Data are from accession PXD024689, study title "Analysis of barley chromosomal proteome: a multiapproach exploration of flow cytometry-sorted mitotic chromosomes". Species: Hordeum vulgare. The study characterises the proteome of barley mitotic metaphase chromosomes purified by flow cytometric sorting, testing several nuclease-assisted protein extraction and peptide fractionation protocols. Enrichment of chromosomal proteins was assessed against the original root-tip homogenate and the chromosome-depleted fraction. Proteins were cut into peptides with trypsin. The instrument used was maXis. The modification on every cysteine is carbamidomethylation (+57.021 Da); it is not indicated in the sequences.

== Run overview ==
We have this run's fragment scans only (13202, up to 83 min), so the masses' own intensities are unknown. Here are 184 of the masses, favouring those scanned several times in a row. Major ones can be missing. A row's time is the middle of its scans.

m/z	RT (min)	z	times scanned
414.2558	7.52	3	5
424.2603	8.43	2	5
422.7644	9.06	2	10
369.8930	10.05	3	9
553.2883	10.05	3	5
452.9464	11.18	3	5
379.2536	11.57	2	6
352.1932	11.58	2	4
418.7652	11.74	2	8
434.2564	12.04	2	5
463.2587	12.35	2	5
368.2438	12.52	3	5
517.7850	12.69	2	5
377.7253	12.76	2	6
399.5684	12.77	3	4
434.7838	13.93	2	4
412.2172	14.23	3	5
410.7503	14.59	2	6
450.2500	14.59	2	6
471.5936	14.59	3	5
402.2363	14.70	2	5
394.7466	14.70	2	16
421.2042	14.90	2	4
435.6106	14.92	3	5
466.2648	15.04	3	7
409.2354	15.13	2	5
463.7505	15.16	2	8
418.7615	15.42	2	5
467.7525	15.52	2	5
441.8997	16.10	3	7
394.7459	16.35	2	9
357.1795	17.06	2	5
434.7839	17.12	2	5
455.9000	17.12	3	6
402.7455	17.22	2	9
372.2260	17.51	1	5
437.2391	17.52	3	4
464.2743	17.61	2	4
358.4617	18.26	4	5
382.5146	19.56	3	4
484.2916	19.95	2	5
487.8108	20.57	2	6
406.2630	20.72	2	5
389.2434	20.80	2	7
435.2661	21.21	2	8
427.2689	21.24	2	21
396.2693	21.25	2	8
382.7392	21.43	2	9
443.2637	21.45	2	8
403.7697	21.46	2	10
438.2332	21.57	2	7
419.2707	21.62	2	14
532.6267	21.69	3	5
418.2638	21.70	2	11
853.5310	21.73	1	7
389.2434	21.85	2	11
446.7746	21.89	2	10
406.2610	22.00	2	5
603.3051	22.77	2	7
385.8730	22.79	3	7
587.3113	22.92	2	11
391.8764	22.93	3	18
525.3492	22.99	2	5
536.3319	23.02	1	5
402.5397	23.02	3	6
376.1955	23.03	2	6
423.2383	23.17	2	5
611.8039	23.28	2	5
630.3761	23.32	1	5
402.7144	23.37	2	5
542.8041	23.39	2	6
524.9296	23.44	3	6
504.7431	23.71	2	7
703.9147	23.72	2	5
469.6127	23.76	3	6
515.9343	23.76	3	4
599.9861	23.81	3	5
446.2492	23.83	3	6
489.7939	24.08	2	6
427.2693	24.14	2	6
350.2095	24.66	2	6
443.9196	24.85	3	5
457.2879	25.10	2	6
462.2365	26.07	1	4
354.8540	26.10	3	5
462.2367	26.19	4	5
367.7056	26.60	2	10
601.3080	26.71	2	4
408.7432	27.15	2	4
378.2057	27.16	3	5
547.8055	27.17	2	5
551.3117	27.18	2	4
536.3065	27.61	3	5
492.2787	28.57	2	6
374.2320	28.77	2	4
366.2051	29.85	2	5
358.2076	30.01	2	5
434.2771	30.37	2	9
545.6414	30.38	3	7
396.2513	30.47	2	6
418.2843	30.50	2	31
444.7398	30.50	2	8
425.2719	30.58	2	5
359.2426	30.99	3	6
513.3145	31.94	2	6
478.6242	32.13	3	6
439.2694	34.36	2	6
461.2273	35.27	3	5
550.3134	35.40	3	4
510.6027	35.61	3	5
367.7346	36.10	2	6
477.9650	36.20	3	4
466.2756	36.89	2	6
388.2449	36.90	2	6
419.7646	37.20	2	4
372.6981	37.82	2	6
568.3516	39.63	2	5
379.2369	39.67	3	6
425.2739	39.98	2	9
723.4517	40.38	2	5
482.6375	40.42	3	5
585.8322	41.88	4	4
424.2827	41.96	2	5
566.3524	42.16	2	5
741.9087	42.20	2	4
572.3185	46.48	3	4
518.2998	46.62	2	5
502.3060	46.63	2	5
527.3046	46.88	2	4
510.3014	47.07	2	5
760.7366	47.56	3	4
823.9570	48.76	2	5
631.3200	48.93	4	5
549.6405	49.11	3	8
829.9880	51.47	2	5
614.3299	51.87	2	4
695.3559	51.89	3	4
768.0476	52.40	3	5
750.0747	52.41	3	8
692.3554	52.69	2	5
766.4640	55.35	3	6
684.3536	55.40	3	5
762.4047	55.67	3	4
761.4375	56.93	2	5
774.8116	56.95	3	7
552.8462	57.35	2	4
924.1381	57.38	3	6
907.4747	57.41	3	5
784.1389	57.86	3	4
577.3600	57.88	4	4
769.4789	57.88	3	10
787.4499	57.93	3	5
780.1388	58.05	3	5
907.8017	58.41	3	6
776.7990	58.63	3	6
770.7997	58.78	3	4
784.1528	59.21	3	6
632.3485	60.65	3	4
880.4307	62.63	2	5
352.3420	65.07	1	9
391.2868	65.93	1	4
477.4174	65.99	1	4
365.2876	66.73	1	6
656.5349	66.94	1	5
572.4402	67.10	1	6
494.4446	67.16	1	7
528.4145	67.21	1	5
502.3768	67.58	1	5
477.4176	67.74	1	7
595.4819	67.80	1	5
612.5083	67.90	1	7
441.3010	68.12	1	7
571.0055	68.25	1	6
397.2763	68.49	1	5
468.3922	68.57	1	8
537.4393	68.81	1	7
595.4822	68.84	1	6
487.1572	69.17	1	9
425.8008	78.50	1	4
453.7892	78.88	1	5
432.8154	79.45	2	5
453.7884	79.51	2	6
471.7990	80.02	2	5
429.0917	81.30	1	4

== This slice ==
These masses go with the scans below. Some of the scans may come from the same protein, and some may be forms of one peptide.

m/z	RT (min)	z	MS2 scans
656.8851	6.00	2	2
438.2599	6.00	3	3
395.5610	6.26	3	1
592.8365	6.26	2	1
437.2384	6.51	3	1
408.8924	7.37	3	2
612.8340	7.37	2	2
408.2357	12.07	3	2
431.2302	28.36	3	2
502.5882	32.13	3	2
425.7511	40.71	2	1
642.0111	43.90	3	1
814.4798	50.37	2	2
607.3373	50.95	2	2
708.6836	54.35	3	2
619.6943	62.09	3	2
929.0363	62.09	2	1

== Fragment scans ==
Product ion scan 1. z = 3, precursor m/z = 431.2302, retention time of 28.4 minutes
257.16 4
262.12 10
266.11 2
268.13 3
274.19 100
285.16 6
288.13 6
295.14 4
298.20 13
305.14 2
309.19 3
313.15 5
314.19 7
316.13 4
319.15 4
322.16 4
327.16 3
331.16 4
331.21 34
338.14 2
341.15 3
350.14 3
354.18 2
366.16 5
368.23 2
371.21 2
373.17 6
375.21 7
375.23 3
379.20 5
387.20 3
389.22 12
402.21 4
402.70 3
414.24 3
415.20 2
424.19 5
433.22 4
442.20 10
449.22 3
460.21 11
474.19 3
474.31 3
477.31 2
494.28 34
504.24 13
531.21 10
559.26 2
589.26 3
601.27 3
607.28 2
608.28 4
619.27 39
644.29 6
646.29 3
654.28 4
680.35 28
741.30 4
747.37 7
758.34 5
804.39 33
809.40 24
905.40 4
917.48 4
ID: LFNLGKDDDVR
Reliability: firm, 99%
Other candidates: none
Source protein: 40S ribosomal protein S6 (F2EFR1)
Peaks accounted for: 257.16 is y2-NH3, 262.12 is int FN, 274.19 is y2, 285.16 is int NLG, 371.21 is y3-H2O, 375.21 is b3, 389.22 is y3, 402.70 is y7^2, 414.24 is int LGKD, 474.19 is int KDDD, 504.24 is y4, 601.27 is y5-H2O, 619.27 is y5, 747.37 is y6, 804.39 is y7, 917.48 is y8

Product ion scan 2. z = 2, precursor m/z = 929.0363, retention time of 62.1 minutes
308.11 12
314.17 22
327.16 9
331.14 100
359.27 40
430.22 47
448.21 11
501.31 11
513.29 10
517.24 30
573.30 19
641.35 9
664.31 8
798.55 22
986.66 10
ID: GCIVSQDLSVINLVIVK
Reliability: good, 90%
Other candidates: none
Source protein: 40S ribosomal protein S6 (F2EFR1)
Peaks accounted for: 331.14 is b3, 359.27 is y3, 430.22 is b4, 517.24 is b5, 798.55 is y7

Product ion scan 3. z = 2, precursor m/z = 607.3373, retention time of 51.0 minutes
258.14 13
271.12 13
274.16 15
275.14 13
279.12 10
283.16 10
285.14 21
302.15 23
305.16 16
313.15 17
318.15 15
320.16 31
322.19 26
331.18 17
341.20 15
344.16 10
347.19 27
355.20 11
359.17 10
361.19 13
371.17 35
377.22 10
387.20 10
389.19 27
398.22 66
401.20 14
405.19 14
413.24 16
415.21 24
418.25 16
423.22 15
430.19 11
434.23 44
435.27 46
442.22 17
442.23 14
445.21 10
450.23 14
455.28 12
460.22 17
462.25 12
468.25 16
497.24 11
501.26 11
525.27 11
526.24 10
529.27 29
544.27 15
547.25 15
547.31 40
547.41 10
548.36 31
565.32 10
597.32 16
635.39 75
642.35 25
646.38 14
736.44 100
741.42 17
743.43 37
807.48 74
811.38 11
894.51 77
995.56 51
ID: AFTSATSLLFR
Reliability: firm, 99%
Other candidates: none
Source protein: CENP-C (LOC123443886, A0A8I6XUS6)
Peaks accounted for: 302.15 is b3-H2O, 305.16 is y2-NH3, 320.16 is b3, 322.19 is y2, 389.19 is b4-H2O, 418.25 is y3-NH3, 435.27 is y3, 460.22 is b5-H2O, 548.36 is y4, 635.39 is y5, 736.44 is y6, 807.48 is y7, 894.51 is y8, 995.56 is y9

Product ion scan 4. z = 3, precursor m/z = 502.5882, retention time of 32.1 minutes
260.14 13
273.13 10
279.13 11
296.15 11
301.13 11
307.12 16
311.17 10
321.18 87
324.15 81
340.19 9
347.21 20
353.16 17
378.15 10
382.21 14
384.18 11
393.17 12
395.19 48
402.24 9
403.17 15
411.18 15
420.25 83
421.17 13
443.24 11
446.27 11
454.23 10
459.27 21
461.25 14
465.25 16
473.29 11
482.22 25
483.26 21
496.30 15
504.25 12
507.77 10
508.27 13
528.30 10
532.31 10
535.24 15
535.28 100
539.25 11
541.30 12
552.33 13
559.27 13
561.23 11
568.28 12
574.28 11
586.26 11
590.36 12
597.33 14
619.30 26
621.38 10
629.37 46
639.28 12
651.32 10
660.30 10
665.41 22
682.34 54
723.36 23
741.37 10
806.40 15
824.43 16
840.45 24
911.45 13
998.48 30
ID: LAWHSAGTFDVSSK
Reliability: firm, 99%
Other candidates: none
Source protein: L-ascorbate peroxidase (LOC123448947, A0A8I6XQZ2)
Peaks accounted for: 321.18 is y3, 353.16 is int HSAG, 393.17 is int WHS-H2O, 395.19 is int AWH, 402.24 is y4-H2O, 411.18 is int WHS, 420.25 is y4, 421.17 is int GTFD, 482.22 is int AWHS, 508.27 is b4, 535.28 is y5, 559.27 is y11-H2O^2, 568.28 is y11^2, 682.34 is y6, 723.36 is b7, 806.40 is b8-H2O, 911.45 is y9, 998.48 is y10

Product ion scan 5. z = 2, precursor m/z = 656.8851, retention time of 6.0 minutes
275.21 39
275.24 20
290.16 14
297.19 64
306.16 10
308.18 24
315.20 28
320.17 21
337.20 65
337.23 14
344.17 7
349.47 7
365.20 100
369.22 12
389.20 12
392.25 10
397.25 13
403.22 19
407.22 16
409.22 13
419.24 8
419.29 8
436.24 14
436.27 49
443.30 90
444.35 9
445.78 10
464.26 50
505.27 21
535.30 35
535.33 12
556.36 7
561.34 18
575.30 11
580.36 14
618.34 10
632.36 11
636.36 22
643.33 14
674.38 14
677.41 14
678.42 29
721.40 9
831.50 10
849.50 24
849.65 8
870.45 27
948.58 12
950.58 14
ID: GAVHVATPHPAKK
Reliability: firm, 99%
Other candidates: none
Source protein: Histone deacetylase HD2 isoform 1 (C1IC97)
Peaks accounted for: 275.21 is y2, 297.19 is int PAK, 306.16 is int HPA, 308.18 is int AVH, 365.20 is b4, 369.22 is int VATP, 443.30 is y4, 464.26 is b5, 535.30 is b6, 580.36 is y5, 618.34 is b7-H2O, 636.36 is b7, 677.41 is y6, 831.50 is y8-H2O, 849.50 is y8, 870.45 is b9, 948.58 is y9

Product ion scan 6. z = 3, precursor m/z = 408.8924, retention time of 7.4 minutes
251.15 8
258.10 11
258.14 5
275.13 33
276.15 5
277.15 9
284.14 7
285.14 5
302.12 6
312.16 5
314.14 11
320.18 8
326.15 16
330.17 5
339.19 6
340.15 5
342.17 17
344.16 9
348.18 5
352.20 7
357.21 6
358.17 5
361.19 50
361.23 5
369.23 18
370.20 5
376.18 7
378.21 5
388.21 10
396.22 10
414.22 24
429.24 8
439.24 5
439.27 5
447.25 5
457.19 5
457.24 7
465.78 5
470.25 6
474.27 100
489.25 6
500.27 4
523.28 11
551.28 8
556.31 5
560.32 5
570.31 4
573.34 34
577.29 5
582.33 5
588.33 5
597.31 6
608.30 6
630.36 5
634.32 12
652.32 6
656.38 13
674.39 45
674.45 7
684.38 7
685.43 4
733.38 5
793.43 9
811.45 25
ID: YLHHTVLEGR
Reliability: firm, 99%
Other candidates: none
Source protein: Predicted protein (LOC123413361, F2CVE1)
Peaks accounted for: 251.15 is int LH, 275.13 is int HH, 344.16 is y3-NH3, 361.19 is y3, 388.21 is int LHH, 414.22 is b3, 457.24 is y4-NH3, 474.27 is y4, 523.28 is a4, 551.28 is b4, 556.31 is y5-NH3, 573.34 is y5, 634.32 is b5-H2O, 652.32 is b5, 656.38 is y6-H2O, 674.39 is y6, 733.38 is b6-H2O, 793.43 is y7-H2O, 811.45 is y7

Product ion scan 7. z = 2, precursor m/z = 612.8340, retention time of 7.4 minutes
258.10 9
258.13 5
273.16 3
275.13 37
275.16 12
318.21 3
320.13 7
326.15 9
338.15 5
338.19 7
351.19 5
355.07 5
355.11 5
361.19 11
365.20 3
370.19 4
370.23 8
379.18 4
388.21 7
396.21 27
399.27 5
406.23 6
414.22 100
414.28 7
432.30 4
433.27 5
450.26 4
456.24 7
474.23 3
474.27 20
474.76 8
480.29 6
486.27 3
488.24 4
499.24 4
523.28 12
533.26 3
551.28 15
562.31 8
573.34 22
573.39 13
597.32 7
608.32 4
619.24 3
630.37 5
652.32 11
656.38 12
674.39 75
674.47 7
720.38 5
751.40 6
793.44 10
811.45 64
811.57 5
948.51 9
The same neutral mass as scan 6, at another charge and at about the same time. Recurring here: scan 6's b3, b4, b5, y3, y4, y5, y6 and y7.
ID: YLHHTVLEGR
Reliability: firm, 99%
Other candidates: none
Source protein: Predicted protein (LOC123413361, F2CVE1)
Peaks accounted for: 275.13 is int HH, 338.19 is int HTV, 361.19 is y3, 388.21 is int LHH, 396.21 is b3-H2O, 406.23 is y7^2, 414.22 is b3, 474.27 is y4, 474.76 is y8^2, 523.28 is a4, 533.26 is b4-H2O, 551.28 is b4, 573.34 is y5, 652.32 is b5, 656.38 is y6-H2O, 674.39 is y6, 751.40 is b6, 793.44 is y7-H2O, 811.45 is y7, 948.51 is y8

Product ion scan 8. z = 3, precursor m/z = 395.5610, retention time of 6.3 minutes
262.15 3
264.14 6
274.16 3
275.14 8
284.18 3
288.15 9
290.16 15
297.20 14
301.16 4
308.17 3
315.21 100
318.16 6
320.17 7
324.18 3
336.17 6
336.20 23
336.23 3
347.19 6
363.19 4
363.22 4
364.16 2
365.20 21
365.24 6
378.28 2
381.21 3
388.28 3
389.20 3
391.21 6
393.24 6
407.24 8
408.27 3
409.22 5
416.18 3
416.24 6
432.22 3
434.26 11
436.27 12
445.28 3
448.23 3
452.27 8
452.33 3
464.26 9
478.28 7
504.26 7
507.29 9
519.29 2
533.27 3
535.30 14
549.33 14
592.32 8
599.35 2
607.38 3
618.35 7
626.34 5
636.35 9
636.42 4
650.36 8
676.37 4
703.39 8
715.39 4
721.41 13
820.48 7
Compared with scan 5, the neutral mass is about 128.09 Da lighter. The peaks in common include scan 5's b4, b5, b6 and b7. Shifted by that mass: scan 5's y4 to 315.21 (y3 here), y6 to 549.33 (y5 here), y8 to 721.41 (y7 here), y9 to 820.48 (y8 here).
ID: GAVHVATPHPAK
Reliability: good, 90%
Other candidates: none
Source protein: Histone deacetylase HD2 isoform 1 (C1IC97)
Peaks accounted for: 297.20 is y3-H2O, 308.17 is int AVH, 315.21 is y3, 318.16 is int TPH-H2O, 336.17 is int TPH, 336.20 is int VHV, 365.20 is b4, 407.24 is int AVHV, 409.22 is int HVAT, 434.26 is y4-H2O, 436.27 is a5, 464.26 is b5, 535.30 is b6, 549.33 is y5, 618.35 is b7-H2O, 636.35 is b7, 650.36 is y6, 703.39 is y7-H2O, 715.39 is b8-H2O, 721.41 is y7, 820.48 is y8

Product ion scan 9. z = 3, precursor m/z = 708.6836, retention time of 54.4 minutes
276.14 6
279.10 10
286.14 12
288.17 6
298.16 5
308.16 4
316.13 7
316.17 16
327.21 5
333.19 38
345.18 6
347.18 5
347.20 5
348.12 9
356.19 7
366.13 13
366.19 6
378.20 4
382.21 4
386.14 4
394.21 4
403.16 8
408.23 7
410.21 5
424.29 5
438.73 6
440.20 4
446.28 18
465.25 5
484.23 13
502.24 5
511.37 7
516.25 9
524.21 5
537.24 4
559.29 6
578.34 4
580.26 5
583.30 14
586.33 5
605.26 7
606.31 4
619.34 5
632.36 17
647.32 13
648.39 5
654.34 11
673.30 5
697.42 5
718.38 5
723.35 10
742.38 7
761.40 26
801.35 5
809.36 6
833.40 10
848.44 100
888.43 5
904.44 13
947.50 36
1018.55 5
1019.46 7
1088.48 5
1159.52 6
ID: AFQHVASYDSAVSEWLWK
Reliability: firm, 99%
Other candidates: none
Source protein: MGS-like domain-containing protein (LOC123445371, A0A8I6XD03)
Peaks accounted for: 279.10 is int YD, 316.13 is int EW, 316.17 is y2-NH3, 333.19 is y2, 345.18 is int SAVS, 347.18 is b3, 366.13 is int SYD, 403.16 is int SEW, 446.28 is y3, 465.25 is y7-H2O^2, 484.23 is b4, 516.25 is int SEWL, 580.26 is b11-H2O^2, 583.30 is b5, 632.36 is y4, 654.34 is b6, 761.40 is y5, 848.44 is y6, 904.44 is b8, 947.50 is y7, 1018.55 is y8, 1019.46 is b9, 1088.48 is b10-H2O, 1159.52 is b11-H2O

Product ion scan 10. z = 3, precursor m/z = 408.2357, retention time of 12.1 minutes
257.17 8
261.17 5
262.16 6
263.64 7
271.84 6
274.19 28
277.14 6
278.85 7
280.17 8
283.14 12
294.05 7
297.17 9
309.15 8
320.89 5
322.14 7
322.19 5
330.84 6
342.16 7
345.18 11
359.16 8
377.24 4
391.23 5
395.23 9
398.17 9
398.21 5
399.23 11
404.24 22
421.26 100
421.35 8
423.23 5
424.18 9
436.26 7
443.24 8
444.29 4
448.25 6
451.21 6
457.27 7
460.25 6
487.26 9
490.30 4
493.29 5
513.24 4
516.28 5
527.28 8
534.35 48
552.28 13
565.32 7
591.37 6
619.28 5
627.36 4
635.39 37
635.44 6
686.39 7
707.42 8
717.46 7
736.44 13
ID: KDDKTTLFVR
Reliability: firm, 99%
Other candidates: none
Source protein: Histone deacetylase HD2 isoform 1 (C1IC97)
Peaks accounted for: 274.19 is y2, 345.18 is b6^2, 359.16 is b3, 404.24 is y3-NH3, 421.26 is y3, 487.26 is b4, 516.28 is b9-NH3^2, 534.35 is y4, 635.39 is y5, 736.44 is y6

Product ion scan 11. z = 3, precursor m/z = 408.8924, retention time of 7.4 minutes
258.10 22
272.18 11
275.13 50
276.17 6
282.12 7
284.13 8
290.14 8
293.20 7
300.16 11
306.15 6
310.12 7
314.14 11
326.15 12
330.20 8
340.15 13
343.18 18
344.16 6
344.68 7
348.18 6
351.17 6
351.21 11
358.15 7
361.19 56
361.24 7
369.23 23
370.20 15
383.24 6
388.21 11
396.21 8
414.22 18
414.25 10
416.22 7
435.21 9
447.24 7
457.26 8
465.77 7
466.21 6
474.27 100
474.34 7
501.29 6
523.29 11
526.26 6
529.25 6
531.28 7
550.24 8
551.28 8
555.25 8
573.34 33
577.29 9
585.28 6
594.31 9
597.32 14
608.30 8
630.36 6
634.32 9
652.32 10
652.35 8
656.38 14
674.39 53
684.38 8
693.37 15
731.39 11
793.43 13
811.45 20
The same precursor as scan 6 and at about the same time. Shared peaks include that scan's b3, b4, b5, y3, y4, y5, y6 and y7.
ID: YLHHTVLEGR
Reliability: firm, 99%
Other candidates: none
Source protein: Predicted protein (LOC123413361, F2CVE1)
Peaks accounted for: 275.13 is int HH, 300.16 is int LEG, 343.18 is y3-H2O, 344.16 is y3-NH3, 361.19 is y3, 388.21 is int LHH, 396.21 is b3-H2O, 414.22 is b3, 474.27 is y4, 551.28 is b4, 573.34 is y5, 634.32 is b5-H2O, 652.32 is b5, 656.38 is y6-H2O, 674.39 is y6, 793.43 is y7-H2O, 811.45 is y7

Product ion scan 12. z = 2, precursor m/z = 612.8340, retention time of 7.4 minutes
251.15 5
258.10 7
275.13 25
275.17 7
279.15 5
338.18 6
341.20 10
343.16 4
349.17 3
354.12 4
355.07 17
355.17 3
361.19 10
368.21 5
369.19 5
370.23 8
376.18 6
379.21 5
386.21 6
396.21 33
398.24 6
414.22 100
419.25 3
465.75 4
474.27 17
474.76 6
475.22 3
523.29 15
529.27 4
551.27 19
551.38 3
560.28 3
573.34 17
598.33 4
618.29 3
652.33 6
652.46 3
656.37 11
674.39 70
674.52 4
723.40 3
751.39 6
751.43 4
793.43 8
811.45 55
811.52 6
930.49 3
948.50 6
Same precursor as scan 7 and at about the same time. The peaks in common include that scan's b6, y3, y4, y5, y6, y7, y8 and y8^2.
ID: YLHHTVLEGR
Reliability: firm, 99%
Other candidates: none
Source protein: Predicted protein (LOC123413361, F2CVE1)
Peaks accounted for: 275.13 is int HH, 338.18 is int HTV, 361.19 is y3, 376.18 is int HHT, 386.21 is a3, 396.21 is b3-H2O, 414.22 is b3, 465.75 is y8-H2O^2, 474.27 is y4, 474.76 is y8^2, 551.27 is b4, 573.34 is y5, 652.33 is b5, 656.37 is y6-H2O, 674.39 is y6, 723.40 is a6, 751.39 is b6, 793.43 is y7-H2O, 811.45 is y7, 930.49 is y8-H2O, 948.50 is y8

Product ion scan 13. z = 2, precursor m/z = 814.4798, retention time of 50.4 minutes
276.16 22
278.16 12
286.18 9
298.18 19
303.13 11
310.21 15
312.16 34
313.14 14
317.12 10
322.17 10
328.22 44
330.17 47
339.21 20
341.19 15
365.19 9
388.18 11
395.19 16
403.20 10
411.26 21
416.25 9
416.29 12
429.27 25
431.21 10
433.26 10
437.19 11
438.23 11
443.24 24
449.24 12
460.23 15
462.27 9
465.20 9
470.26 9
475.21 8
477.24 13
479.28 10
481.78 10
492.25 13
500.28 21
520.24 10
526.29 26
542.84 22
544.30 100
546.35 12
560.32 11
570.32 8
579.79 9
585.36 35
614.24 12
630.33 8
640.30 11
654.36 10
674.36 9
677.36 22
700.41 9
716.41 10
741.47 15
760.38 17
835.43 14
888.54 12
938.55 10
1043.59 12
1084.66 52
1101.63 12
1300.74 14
ID: TLLTDPVFRPLVEK
Reliability: firm, 99%
Other candidates: none
Source protein: L-ascorbate peroxidase (LOC123448947, A0A8I6XQZ2)
Peaks accounted for: 276.16 is y2, 310.21 is b3-H2O, 312.16 is int DPV, 328.22 is b3, 330.17 is int LTD, 411.26 is b4-H2O, 429.27 is b4, 526.29 is b5-H2O, 542.84 is y9^2, 544.30 is b5, 585.36 is y5, 741.47 is y6, 888.54 is y7, 1043.59 is b9, 1084.66 is y9, 1300.74 is y11

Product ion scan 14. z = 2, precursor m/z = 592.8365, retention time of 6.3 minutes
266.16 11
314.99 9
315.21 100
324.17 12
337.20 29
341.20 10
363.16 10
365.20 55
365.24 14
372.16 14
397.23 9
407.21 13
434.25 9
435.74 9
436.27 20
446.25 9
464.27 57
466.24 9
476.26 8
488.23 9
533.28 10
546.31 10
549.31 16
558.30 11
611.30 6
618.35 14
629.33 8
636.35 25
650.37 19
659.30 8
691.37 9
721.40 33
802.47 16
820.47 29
The same neutral mass as scan 8, at another charge and at about the same time. Shared peaks include that scan's b4, b5, b7, y3, y5, y6, y7 and y8.
ID: GAVHVATPHPAK
Reliability: good, 90%
Other candidates: none
Source protein: Histone deacetylase HD2 isoform 1 (C1IC97)
Peaks accounted for: 315.21 is y3, 337.20 is a4, 365.20 is b4, 407.21 is int ATPH, 434.25 is y4-H2O, 435.74 is b9^2, 436.27 is a5, 446.25 is b5-H2O, 464.27 is b5, 549.31 is y5, 618.35 is b7-H2O, 636.35 is b7, 650.37 is y6, 721.40 is y7, 802.47 is y8-H2O, 820.47 is y8

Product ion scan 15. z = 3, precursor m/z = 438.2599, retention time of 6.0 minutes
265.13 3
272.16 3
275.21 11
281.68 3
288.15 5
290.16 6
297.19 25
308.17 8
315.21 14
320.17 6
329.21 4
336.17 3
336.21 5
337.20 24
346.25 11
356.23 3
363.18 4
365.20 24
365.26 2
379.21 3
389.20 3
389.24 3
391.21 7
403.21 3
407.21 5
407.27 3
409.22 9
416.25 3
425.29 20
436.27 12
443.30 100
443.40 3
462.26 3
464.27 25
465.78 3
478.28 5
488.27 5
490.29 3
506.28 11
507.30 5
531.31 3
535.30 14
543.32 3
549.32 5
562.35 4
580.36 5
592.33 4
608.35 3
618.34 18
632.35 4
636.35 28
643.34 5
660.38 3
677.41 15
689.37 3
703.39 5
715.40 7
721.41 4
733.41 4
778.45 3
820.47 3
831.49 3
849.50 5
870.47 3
Same neutral mass as scan 5, at another charge and at about the same time. Recurring here: scan 5's b6, b7, b9, y2, y4, y5, y6 and y8.
ID: GAVHVATPHPAKK
Reliability: firm, 99%
Other candidates: none
Source protein: Histone deacetylase HD2 isoform 1 (C1IC97)
Peaks accounted for: 272.16 is int VAT, 275.21 is y2, 297.19 is int PAK, 308.17 is int AVH, 336.17 is int TPH, 336.21 is int VHV, 337.20 is a4, 346.25 is y3, 365.20 is b4, 403.21 is int PHPA, 407.21 is int ATPH, 409.22 is int HVAT, 416.25 is y8-H2O^2, 425.29 is y4-H2O, 436.27 is a5, 443.30 is y4, 464.27 is b5, 531.31 is int PHPAK, 535.30 is b6, 543.32 is y10^2, 580.36 is y5, 618.34 is b7-H2O, 636.35 is b7, 660.38 is y6-NH3, 677.41 is y6, 715.40 is b8-H2O, 733.41 is b8, 778.45 is y7, 831.49 is y8-H2O, 849.50 is y8, 870.47 is b9

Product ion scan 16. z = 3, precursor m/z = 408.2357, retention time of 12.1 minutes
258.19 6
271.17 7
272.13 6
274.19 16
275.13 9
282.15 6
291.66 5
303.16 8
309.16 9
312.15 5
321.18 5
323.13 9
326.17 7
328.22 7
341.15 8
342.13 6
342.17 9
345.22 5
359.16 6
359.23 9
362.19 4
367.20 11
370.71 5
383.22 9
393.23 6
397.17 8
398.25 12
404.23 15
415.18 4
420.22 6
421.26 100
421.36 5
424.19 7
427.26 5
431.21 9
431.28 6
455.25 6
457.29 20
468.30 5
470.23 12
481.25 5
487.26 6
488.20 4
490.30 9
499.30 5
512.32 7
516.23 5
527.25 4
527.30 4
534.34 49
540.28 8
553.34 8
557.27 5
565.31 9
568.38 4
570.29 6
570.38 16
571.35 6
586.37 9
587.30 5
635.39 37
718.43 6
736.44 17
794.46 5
Same precursor as scan 10 and at about the same time. The peaks in common include that scan's b3, b4, y2, y3, y4, y5 and y6.
ID: KDDKTTLFVR
Reliability: firm, 99%
Other candidates: none
Source protein: Histone deacetylase HD2 isoform 1 (C1IC97)
Peaks accounted for: 274.19 is y2, 341.15 is b3-H2O, 342.13 is b3-NH3, 359.16 is b3, 404.23 is y3-NH3, 421.26 is y3, 470.23 is b4-NH3, 487.26 is b4, 534.34 is y4, 635.39 is y5, 718.43 is y6-H2O, 736.44 is y6

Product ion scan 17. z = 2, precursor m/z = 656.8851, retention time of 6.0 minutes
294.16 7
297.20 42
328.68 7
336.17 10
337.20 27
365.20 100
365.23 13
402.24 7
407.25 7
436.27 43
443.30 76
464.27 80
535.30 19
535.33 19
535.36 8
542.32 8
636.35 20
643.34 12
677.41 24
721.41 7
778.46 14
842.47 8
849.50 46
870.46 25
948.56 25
Same precursor as scan 5 and at about the same time. Recurring here: that scan's b5, b6, b7, b9, y4, y6, y8 and y9.
ID: GAVHVATPHPAKK
Reliability: good, 90%
Other candidates: none
Source protein: Histone deacetylase HD2 isoform 1 (C1IC97)
Peaks accounted for: 297.20 is int PAK, 336.17 is int TPH, 337.20 is a4, 365.20 is b4, 436.27 is a5, 443.30 is y4, 464.27 is b5, 535.30 is b6, 636.35 is b7, 677.41 is y6, 778.46 is y7, 842.47 is a9, 849.50 is y8, 870.46 is b9, 948.56 is y9

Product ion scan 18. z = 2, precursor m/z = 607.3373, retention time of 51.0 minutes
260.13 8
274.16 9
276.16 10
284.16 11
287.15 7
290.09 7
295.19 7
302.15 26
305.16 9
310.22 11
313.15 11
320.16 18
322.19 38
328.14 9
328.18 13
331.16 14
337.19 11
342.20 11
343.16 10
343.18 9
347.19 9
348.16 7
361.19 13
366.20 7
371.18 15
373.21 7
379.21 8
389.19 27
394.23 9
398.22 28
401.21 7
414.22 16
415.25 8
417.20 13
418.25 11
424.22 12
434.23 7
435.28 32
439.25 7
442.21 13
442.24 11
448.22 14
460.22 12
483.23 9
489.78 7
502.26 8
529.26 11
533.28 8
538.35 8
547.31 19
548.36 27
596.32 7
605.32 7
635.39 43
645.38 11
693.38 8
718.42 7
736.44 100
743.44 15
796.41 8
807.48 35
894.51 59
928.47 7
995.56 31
The same precursor as scan 3 and at about the same time. Shared peaks include that scan's y2, y3, y4, y5, y6, y7, y8 and y9.
ID: AFTSATSLLFR
Reliability: firm, 99%
Other candidates: none
Source protein: CENP-C (LOC123443886, A0A8I6XUS6)
Peaks accounted for: 302.15 is b3-H2O, 305.16 is y2-NH3, 320.16 is b3, 322.19 is y2, 373.21 is int ATSL, 389.19 is b4-H2O, 418.25 is y3-NH3, 435.28 is y3, 460.22 is b5-H2O, 548.36 is y4, 635.39 is y5, 718.42 is y6-H2O, 736.44 is y6, 807.48 is y7, 894.51 is y8, 995.56 is y9

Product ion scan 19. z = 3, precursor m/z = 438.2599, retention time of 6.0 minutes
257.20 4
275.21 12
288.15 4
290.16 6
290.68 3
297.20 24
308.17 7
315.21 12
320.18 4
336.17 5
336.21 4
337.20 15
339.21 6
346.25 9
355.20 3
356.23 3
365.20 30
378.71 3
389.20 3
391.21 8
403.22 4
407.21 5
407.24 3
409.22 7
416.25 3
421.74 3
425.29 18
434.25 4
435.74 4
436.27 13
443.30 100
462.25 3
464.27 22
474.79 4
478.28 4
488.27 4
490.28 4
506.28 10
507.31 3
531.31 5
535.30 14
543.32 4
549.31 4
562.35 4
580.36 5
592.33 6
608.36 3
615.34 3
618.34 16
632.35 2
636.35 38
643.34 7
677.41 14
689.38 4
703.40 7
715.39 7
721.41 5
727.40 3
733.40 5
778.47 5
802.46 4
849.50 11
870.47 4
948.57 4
Same precursor as scan 15 and at about the same time. Recurring here: that scan's y2, y3, y4, y5, y6, y7, y8 and y10^2.
ID: GAVHVATPHPAKK
Reliability: firm, 99%
Other candidates: none
Source protein: Histone deacetylase HD2 isoform 1 (C1IC97)
Peaks accounted for: 275.21 is y2, 290.68 is y5^2, 297.20 is int PAK, 308.17 is int AVH, 336.17 is int TPH, 336.21 is int VHV, 337.20 is a4, 339.21 is y6^2, 346.25 is y3, 365.20 is b4, 403.22 is int PHPA, 407.21 is int ATPH, 407.24 is int AVHV, 409.22 is int HVAT, 416.25 is y8-H2O^2, 425.29 is y4-H2O, 435.74 is b9^2, 436.27 is a5, 443.30 is y4, 464.27 is b5, 474.79 is y9^2, 507.31 is a6, 531.31 is int PHPAK, 535.30 is b6, 543.32 is y10^2, 580.36 is y5, 608.36 is a7, 618.34 is b7-H2O, 636.35 is b7, 677.41 is y6, 715.39 is b8-H2O, 733.40 is b8, 778.47 is y7, 849.50 is y8, 870.47 is b9, 948.57 is y9

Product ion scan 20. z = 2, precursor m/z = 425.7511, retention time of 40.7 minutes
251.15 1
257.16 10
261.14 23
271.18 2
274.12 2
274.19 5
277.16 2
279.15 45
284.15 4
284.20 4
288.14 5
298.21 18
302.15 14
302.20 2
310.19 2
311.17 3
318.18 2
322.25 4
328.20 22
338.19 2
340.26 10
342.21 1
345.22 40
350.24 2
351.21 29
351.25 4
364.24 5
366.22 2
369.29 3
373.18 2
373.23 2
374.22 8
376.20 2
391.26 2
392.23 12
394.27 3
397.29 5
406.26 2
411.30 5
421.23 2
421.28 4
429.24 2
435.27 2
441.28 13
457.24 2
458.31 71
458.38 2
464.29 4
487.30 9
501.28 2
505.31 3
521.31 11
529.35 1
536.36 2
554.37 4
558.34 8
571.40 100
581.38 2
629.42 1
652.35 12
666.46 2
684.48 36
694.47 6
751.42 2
ID: VVMGLFGK
Reliability: good, 90%
Other candidates: none
Source protein: Peptidyl-prolyl cis-trans isomerase (LOC123407251, F2D4W1)
Peaks accounted for: 351.21 is y3, 464.29 is y4, 521.31 is y5, 652.35 is y6, 751.42 is y7

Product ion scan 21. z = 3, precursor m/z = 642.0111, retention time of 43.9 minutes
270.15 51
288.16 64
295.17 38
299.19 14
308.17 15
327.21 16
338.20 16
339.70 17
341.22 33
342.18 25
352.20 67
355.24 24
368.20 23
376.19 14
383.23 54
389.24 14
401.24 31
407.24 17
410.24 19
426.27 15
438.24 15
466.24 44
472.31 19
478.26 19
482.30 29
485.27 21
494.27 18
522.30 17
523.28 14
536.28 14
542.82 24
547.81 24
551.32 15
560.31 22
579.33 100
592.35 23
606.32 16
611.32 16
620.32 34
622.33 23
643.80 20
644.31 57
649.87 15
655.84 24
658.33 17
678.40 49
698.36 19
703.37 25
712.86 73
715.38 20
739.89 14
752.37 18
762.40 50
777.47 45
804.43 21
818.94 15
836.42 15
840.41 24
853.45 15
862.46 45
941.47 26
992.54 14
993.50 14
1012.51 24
ID: SLSLVNAGGIATSFQHHGK
Reliability: firm, 99%
Other candidates: none
Source protein: MGS-like domain-containing protein (LOC123445371, A0A8I6XD03)
Peaks accounted for: 270.15 is b3-H2O, 288.16 is b3, 327.21 is int LVN, 383.23 is b4-H2O, 401.24 is b4, 478.26 is y4, 482.30 is b5-H2O, 606.32 is y5, 611.32 is y12-H2O^2, 620.32 is y12^2, 655.84 is y13^2, 712.86 is y14^2, 762.40 is y15^2, 818.94 is y16^2, 840.41 is y7, 853.45 is y17-H2O^2, 862.46 is y17^2, 941.47 is y8, 1012.51 is y9

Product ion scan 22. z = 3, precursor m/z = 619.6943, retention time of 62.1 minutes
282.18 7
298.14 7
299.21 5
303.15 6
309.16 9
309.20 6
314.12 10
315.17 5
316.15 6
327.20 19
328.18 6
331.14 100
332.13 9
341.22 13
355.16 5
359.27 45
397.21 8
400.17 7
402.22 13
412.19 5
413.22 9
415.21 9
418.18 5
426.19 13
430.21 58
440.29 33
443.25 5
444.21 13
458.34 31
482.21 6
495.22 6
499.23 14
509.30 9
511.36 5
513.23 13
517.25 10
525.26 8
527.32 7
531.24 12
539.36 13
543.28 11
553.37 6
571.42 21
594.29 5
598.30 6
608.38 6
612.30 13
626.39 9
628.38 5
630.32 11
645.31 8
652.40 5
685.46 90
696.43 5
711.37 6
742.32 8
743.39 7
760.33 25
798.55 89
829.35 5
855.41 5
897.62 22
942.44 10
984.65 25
The same neutral mass as scan 2, at another charge and at about the same time. Shared peaks include that scan's b3, b4, b5, y3 and y7.
ID: GCIVSQDLSVINLVIVK
Reliability: firm, 99%
Other candidates: none
Source protein: 40S ribosomal protein S6 (F2EFR1)
Peaks accounted for: 298.14 is int DLS-H2O, 303.15 is a3, 315.17 is int VSQ, 316.15 is int DLS, 327.20 is int VIN, 331.14 is b3, 341.22 is int INL, 359.27 is y3, 402.22 is a4, 430.21 is b4, 440.29 is int VINL, 444.21 is int SQDL, 458.34 is y4, 499.23 is b5-H2O, 517.25 is b5, 571.42 is y5, 645.31 is b6, 685.46 is y6, 742.32 is b7-H2O, 760.33 is b7, 798.55 is y7, 855.41 is b8-H2O, 897.62 is y8, 942.44 is b9-H2O, 984.65 is y9

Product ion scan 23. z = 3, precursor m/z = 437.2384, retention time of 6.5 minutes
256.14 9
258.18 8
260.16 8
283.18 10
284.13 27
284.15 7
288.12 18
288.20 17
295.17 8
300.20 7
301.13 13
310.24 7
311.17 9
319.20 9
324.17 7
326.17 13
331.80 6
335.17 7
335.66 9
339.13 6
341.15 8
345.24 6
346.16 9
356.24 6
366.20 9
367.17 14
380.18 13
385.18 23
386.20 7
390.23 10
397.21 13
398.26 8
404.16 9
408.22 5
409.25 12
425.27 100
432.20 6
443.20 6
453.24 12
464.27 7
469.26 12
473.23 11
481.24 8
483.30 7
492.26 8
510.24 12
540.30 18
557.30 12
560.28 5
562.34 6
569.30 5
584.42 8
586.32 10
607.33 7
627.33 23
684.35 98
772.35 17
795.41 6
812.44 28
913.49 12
ID: LPDATKGSDHLR
Reliability: firm, 99%
Other candidates: none
Source protein: L-ascorbate peroxidase (LOC123448947, A0A8I6XQZ2)
Peaks accounted for: 284.13 is int PDA, 288.12 is int DAT, 288.20 is y2, 326.17 is b3, 385.18 is int PDAT, 397.21 is b4, 425.27 is y3, 540.30 is y4, 627.33 is y5, 684.35 is y6, 795.41 is y7-NH3, 812.44 is y7, 913.49 is y8

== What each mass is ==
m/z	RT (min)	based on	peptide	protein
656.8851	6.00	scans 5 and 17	GAVHVATPHPAKK	Histone deacetylase HD2 isoform 1 (C1IC97)
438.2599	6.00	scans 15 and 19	GAVHVATPHPAKK	Histone deacetylase HD2 isoform 1 (C1IC97)
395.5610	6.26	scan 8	GAVHVATPHPAK	Histone deacetylase HD2 isoform 1 (C1IC97)
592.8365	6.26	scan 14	GAVHVATPHPAK	Histone deacetylase HD2 isoform 1 (C1IC97)
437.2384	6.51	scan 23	LPDATKGSDHLR	L-ascorbate peroxidase (A0A8I6XQZ2)
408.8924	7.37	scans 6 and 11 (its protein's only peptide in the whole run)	YLHHTVLEGR	Predicted protein (F2CVE1) (rests on one peptide)
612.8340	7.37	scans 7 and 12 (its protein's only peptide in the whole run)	YLHHTVLEGR	Predicted protein (F2CVE1) (rests on one peptide)
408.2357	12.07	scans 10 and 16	KDDKTTLFVR	Histone deacetylase HD2 isoform 1 (C1IC97)
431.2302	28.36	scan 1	LFNLGKDDDVR	40S ribosomal protein S6 (F2EFR1)
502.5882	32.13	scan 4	LAWHSAGTFDVSSK	L-ascorbate peroxidase (A0A8I6XQZ2)
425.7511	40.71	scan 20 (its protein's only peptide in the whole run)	VVMGLFGK	Peptidyl-prolyl cis-trans isomerase (F2D4W1) (rests on one peptide)
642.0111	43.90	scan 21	SLSLVNAGGIATSFQHHGK	MGS-like domain-containing protein (A0A8I6XD03)
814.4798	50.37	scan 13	TLLTDPVFRPLVEK	L-ascorbate peroxidase (A0A8I6XQZ2)
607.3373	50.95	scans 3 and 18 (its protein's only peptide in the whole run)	AFTSATSLLFR	CENP-C (A0A8I6XUS6) (rests on one peptide)
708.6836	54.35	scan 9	AFQHVASYDSAVSEWLWK	MGS-like domain-containing protein (A0A8I6XD03)
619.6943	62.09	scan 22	GCIVSQDLSVINLVIVK	40S ribosomal protein S6 (F2EFR1)
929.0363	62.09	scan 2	GCIVSQDLSVINLVIVK	40S ribosomal protein S6 (F2EFR1)

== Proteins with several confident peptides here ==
- Scans 1, 2 and 22: 2 peptides of 40S ribosomal protein S6 (F2EFR1). These scans cover residues 101-117 and 146-156 of its 250 residues.
- Scans 4, 13 and 23: 3 peptides of L-ascorbate peroxidase (LOC123448947, A0A8I6XQZ2). These scans cover residues 39-52, 131-142 and 210-223 of its 250 residues.
- Scans 5, 8, 10, 14, 15, 16, 17 and 19: 3 peptides of Histone deacetylase HD2 isoform 1 (C1IC97). These scans cover residues 36-45 and 254-266 of its 310 residues.
- Scans 9 and 21: 2 peptides of MGS-like domain-containing protein (LOC123445371, A0A8I6XD03). These scans cover residues 245-262 and 301-319 of its 597 residues.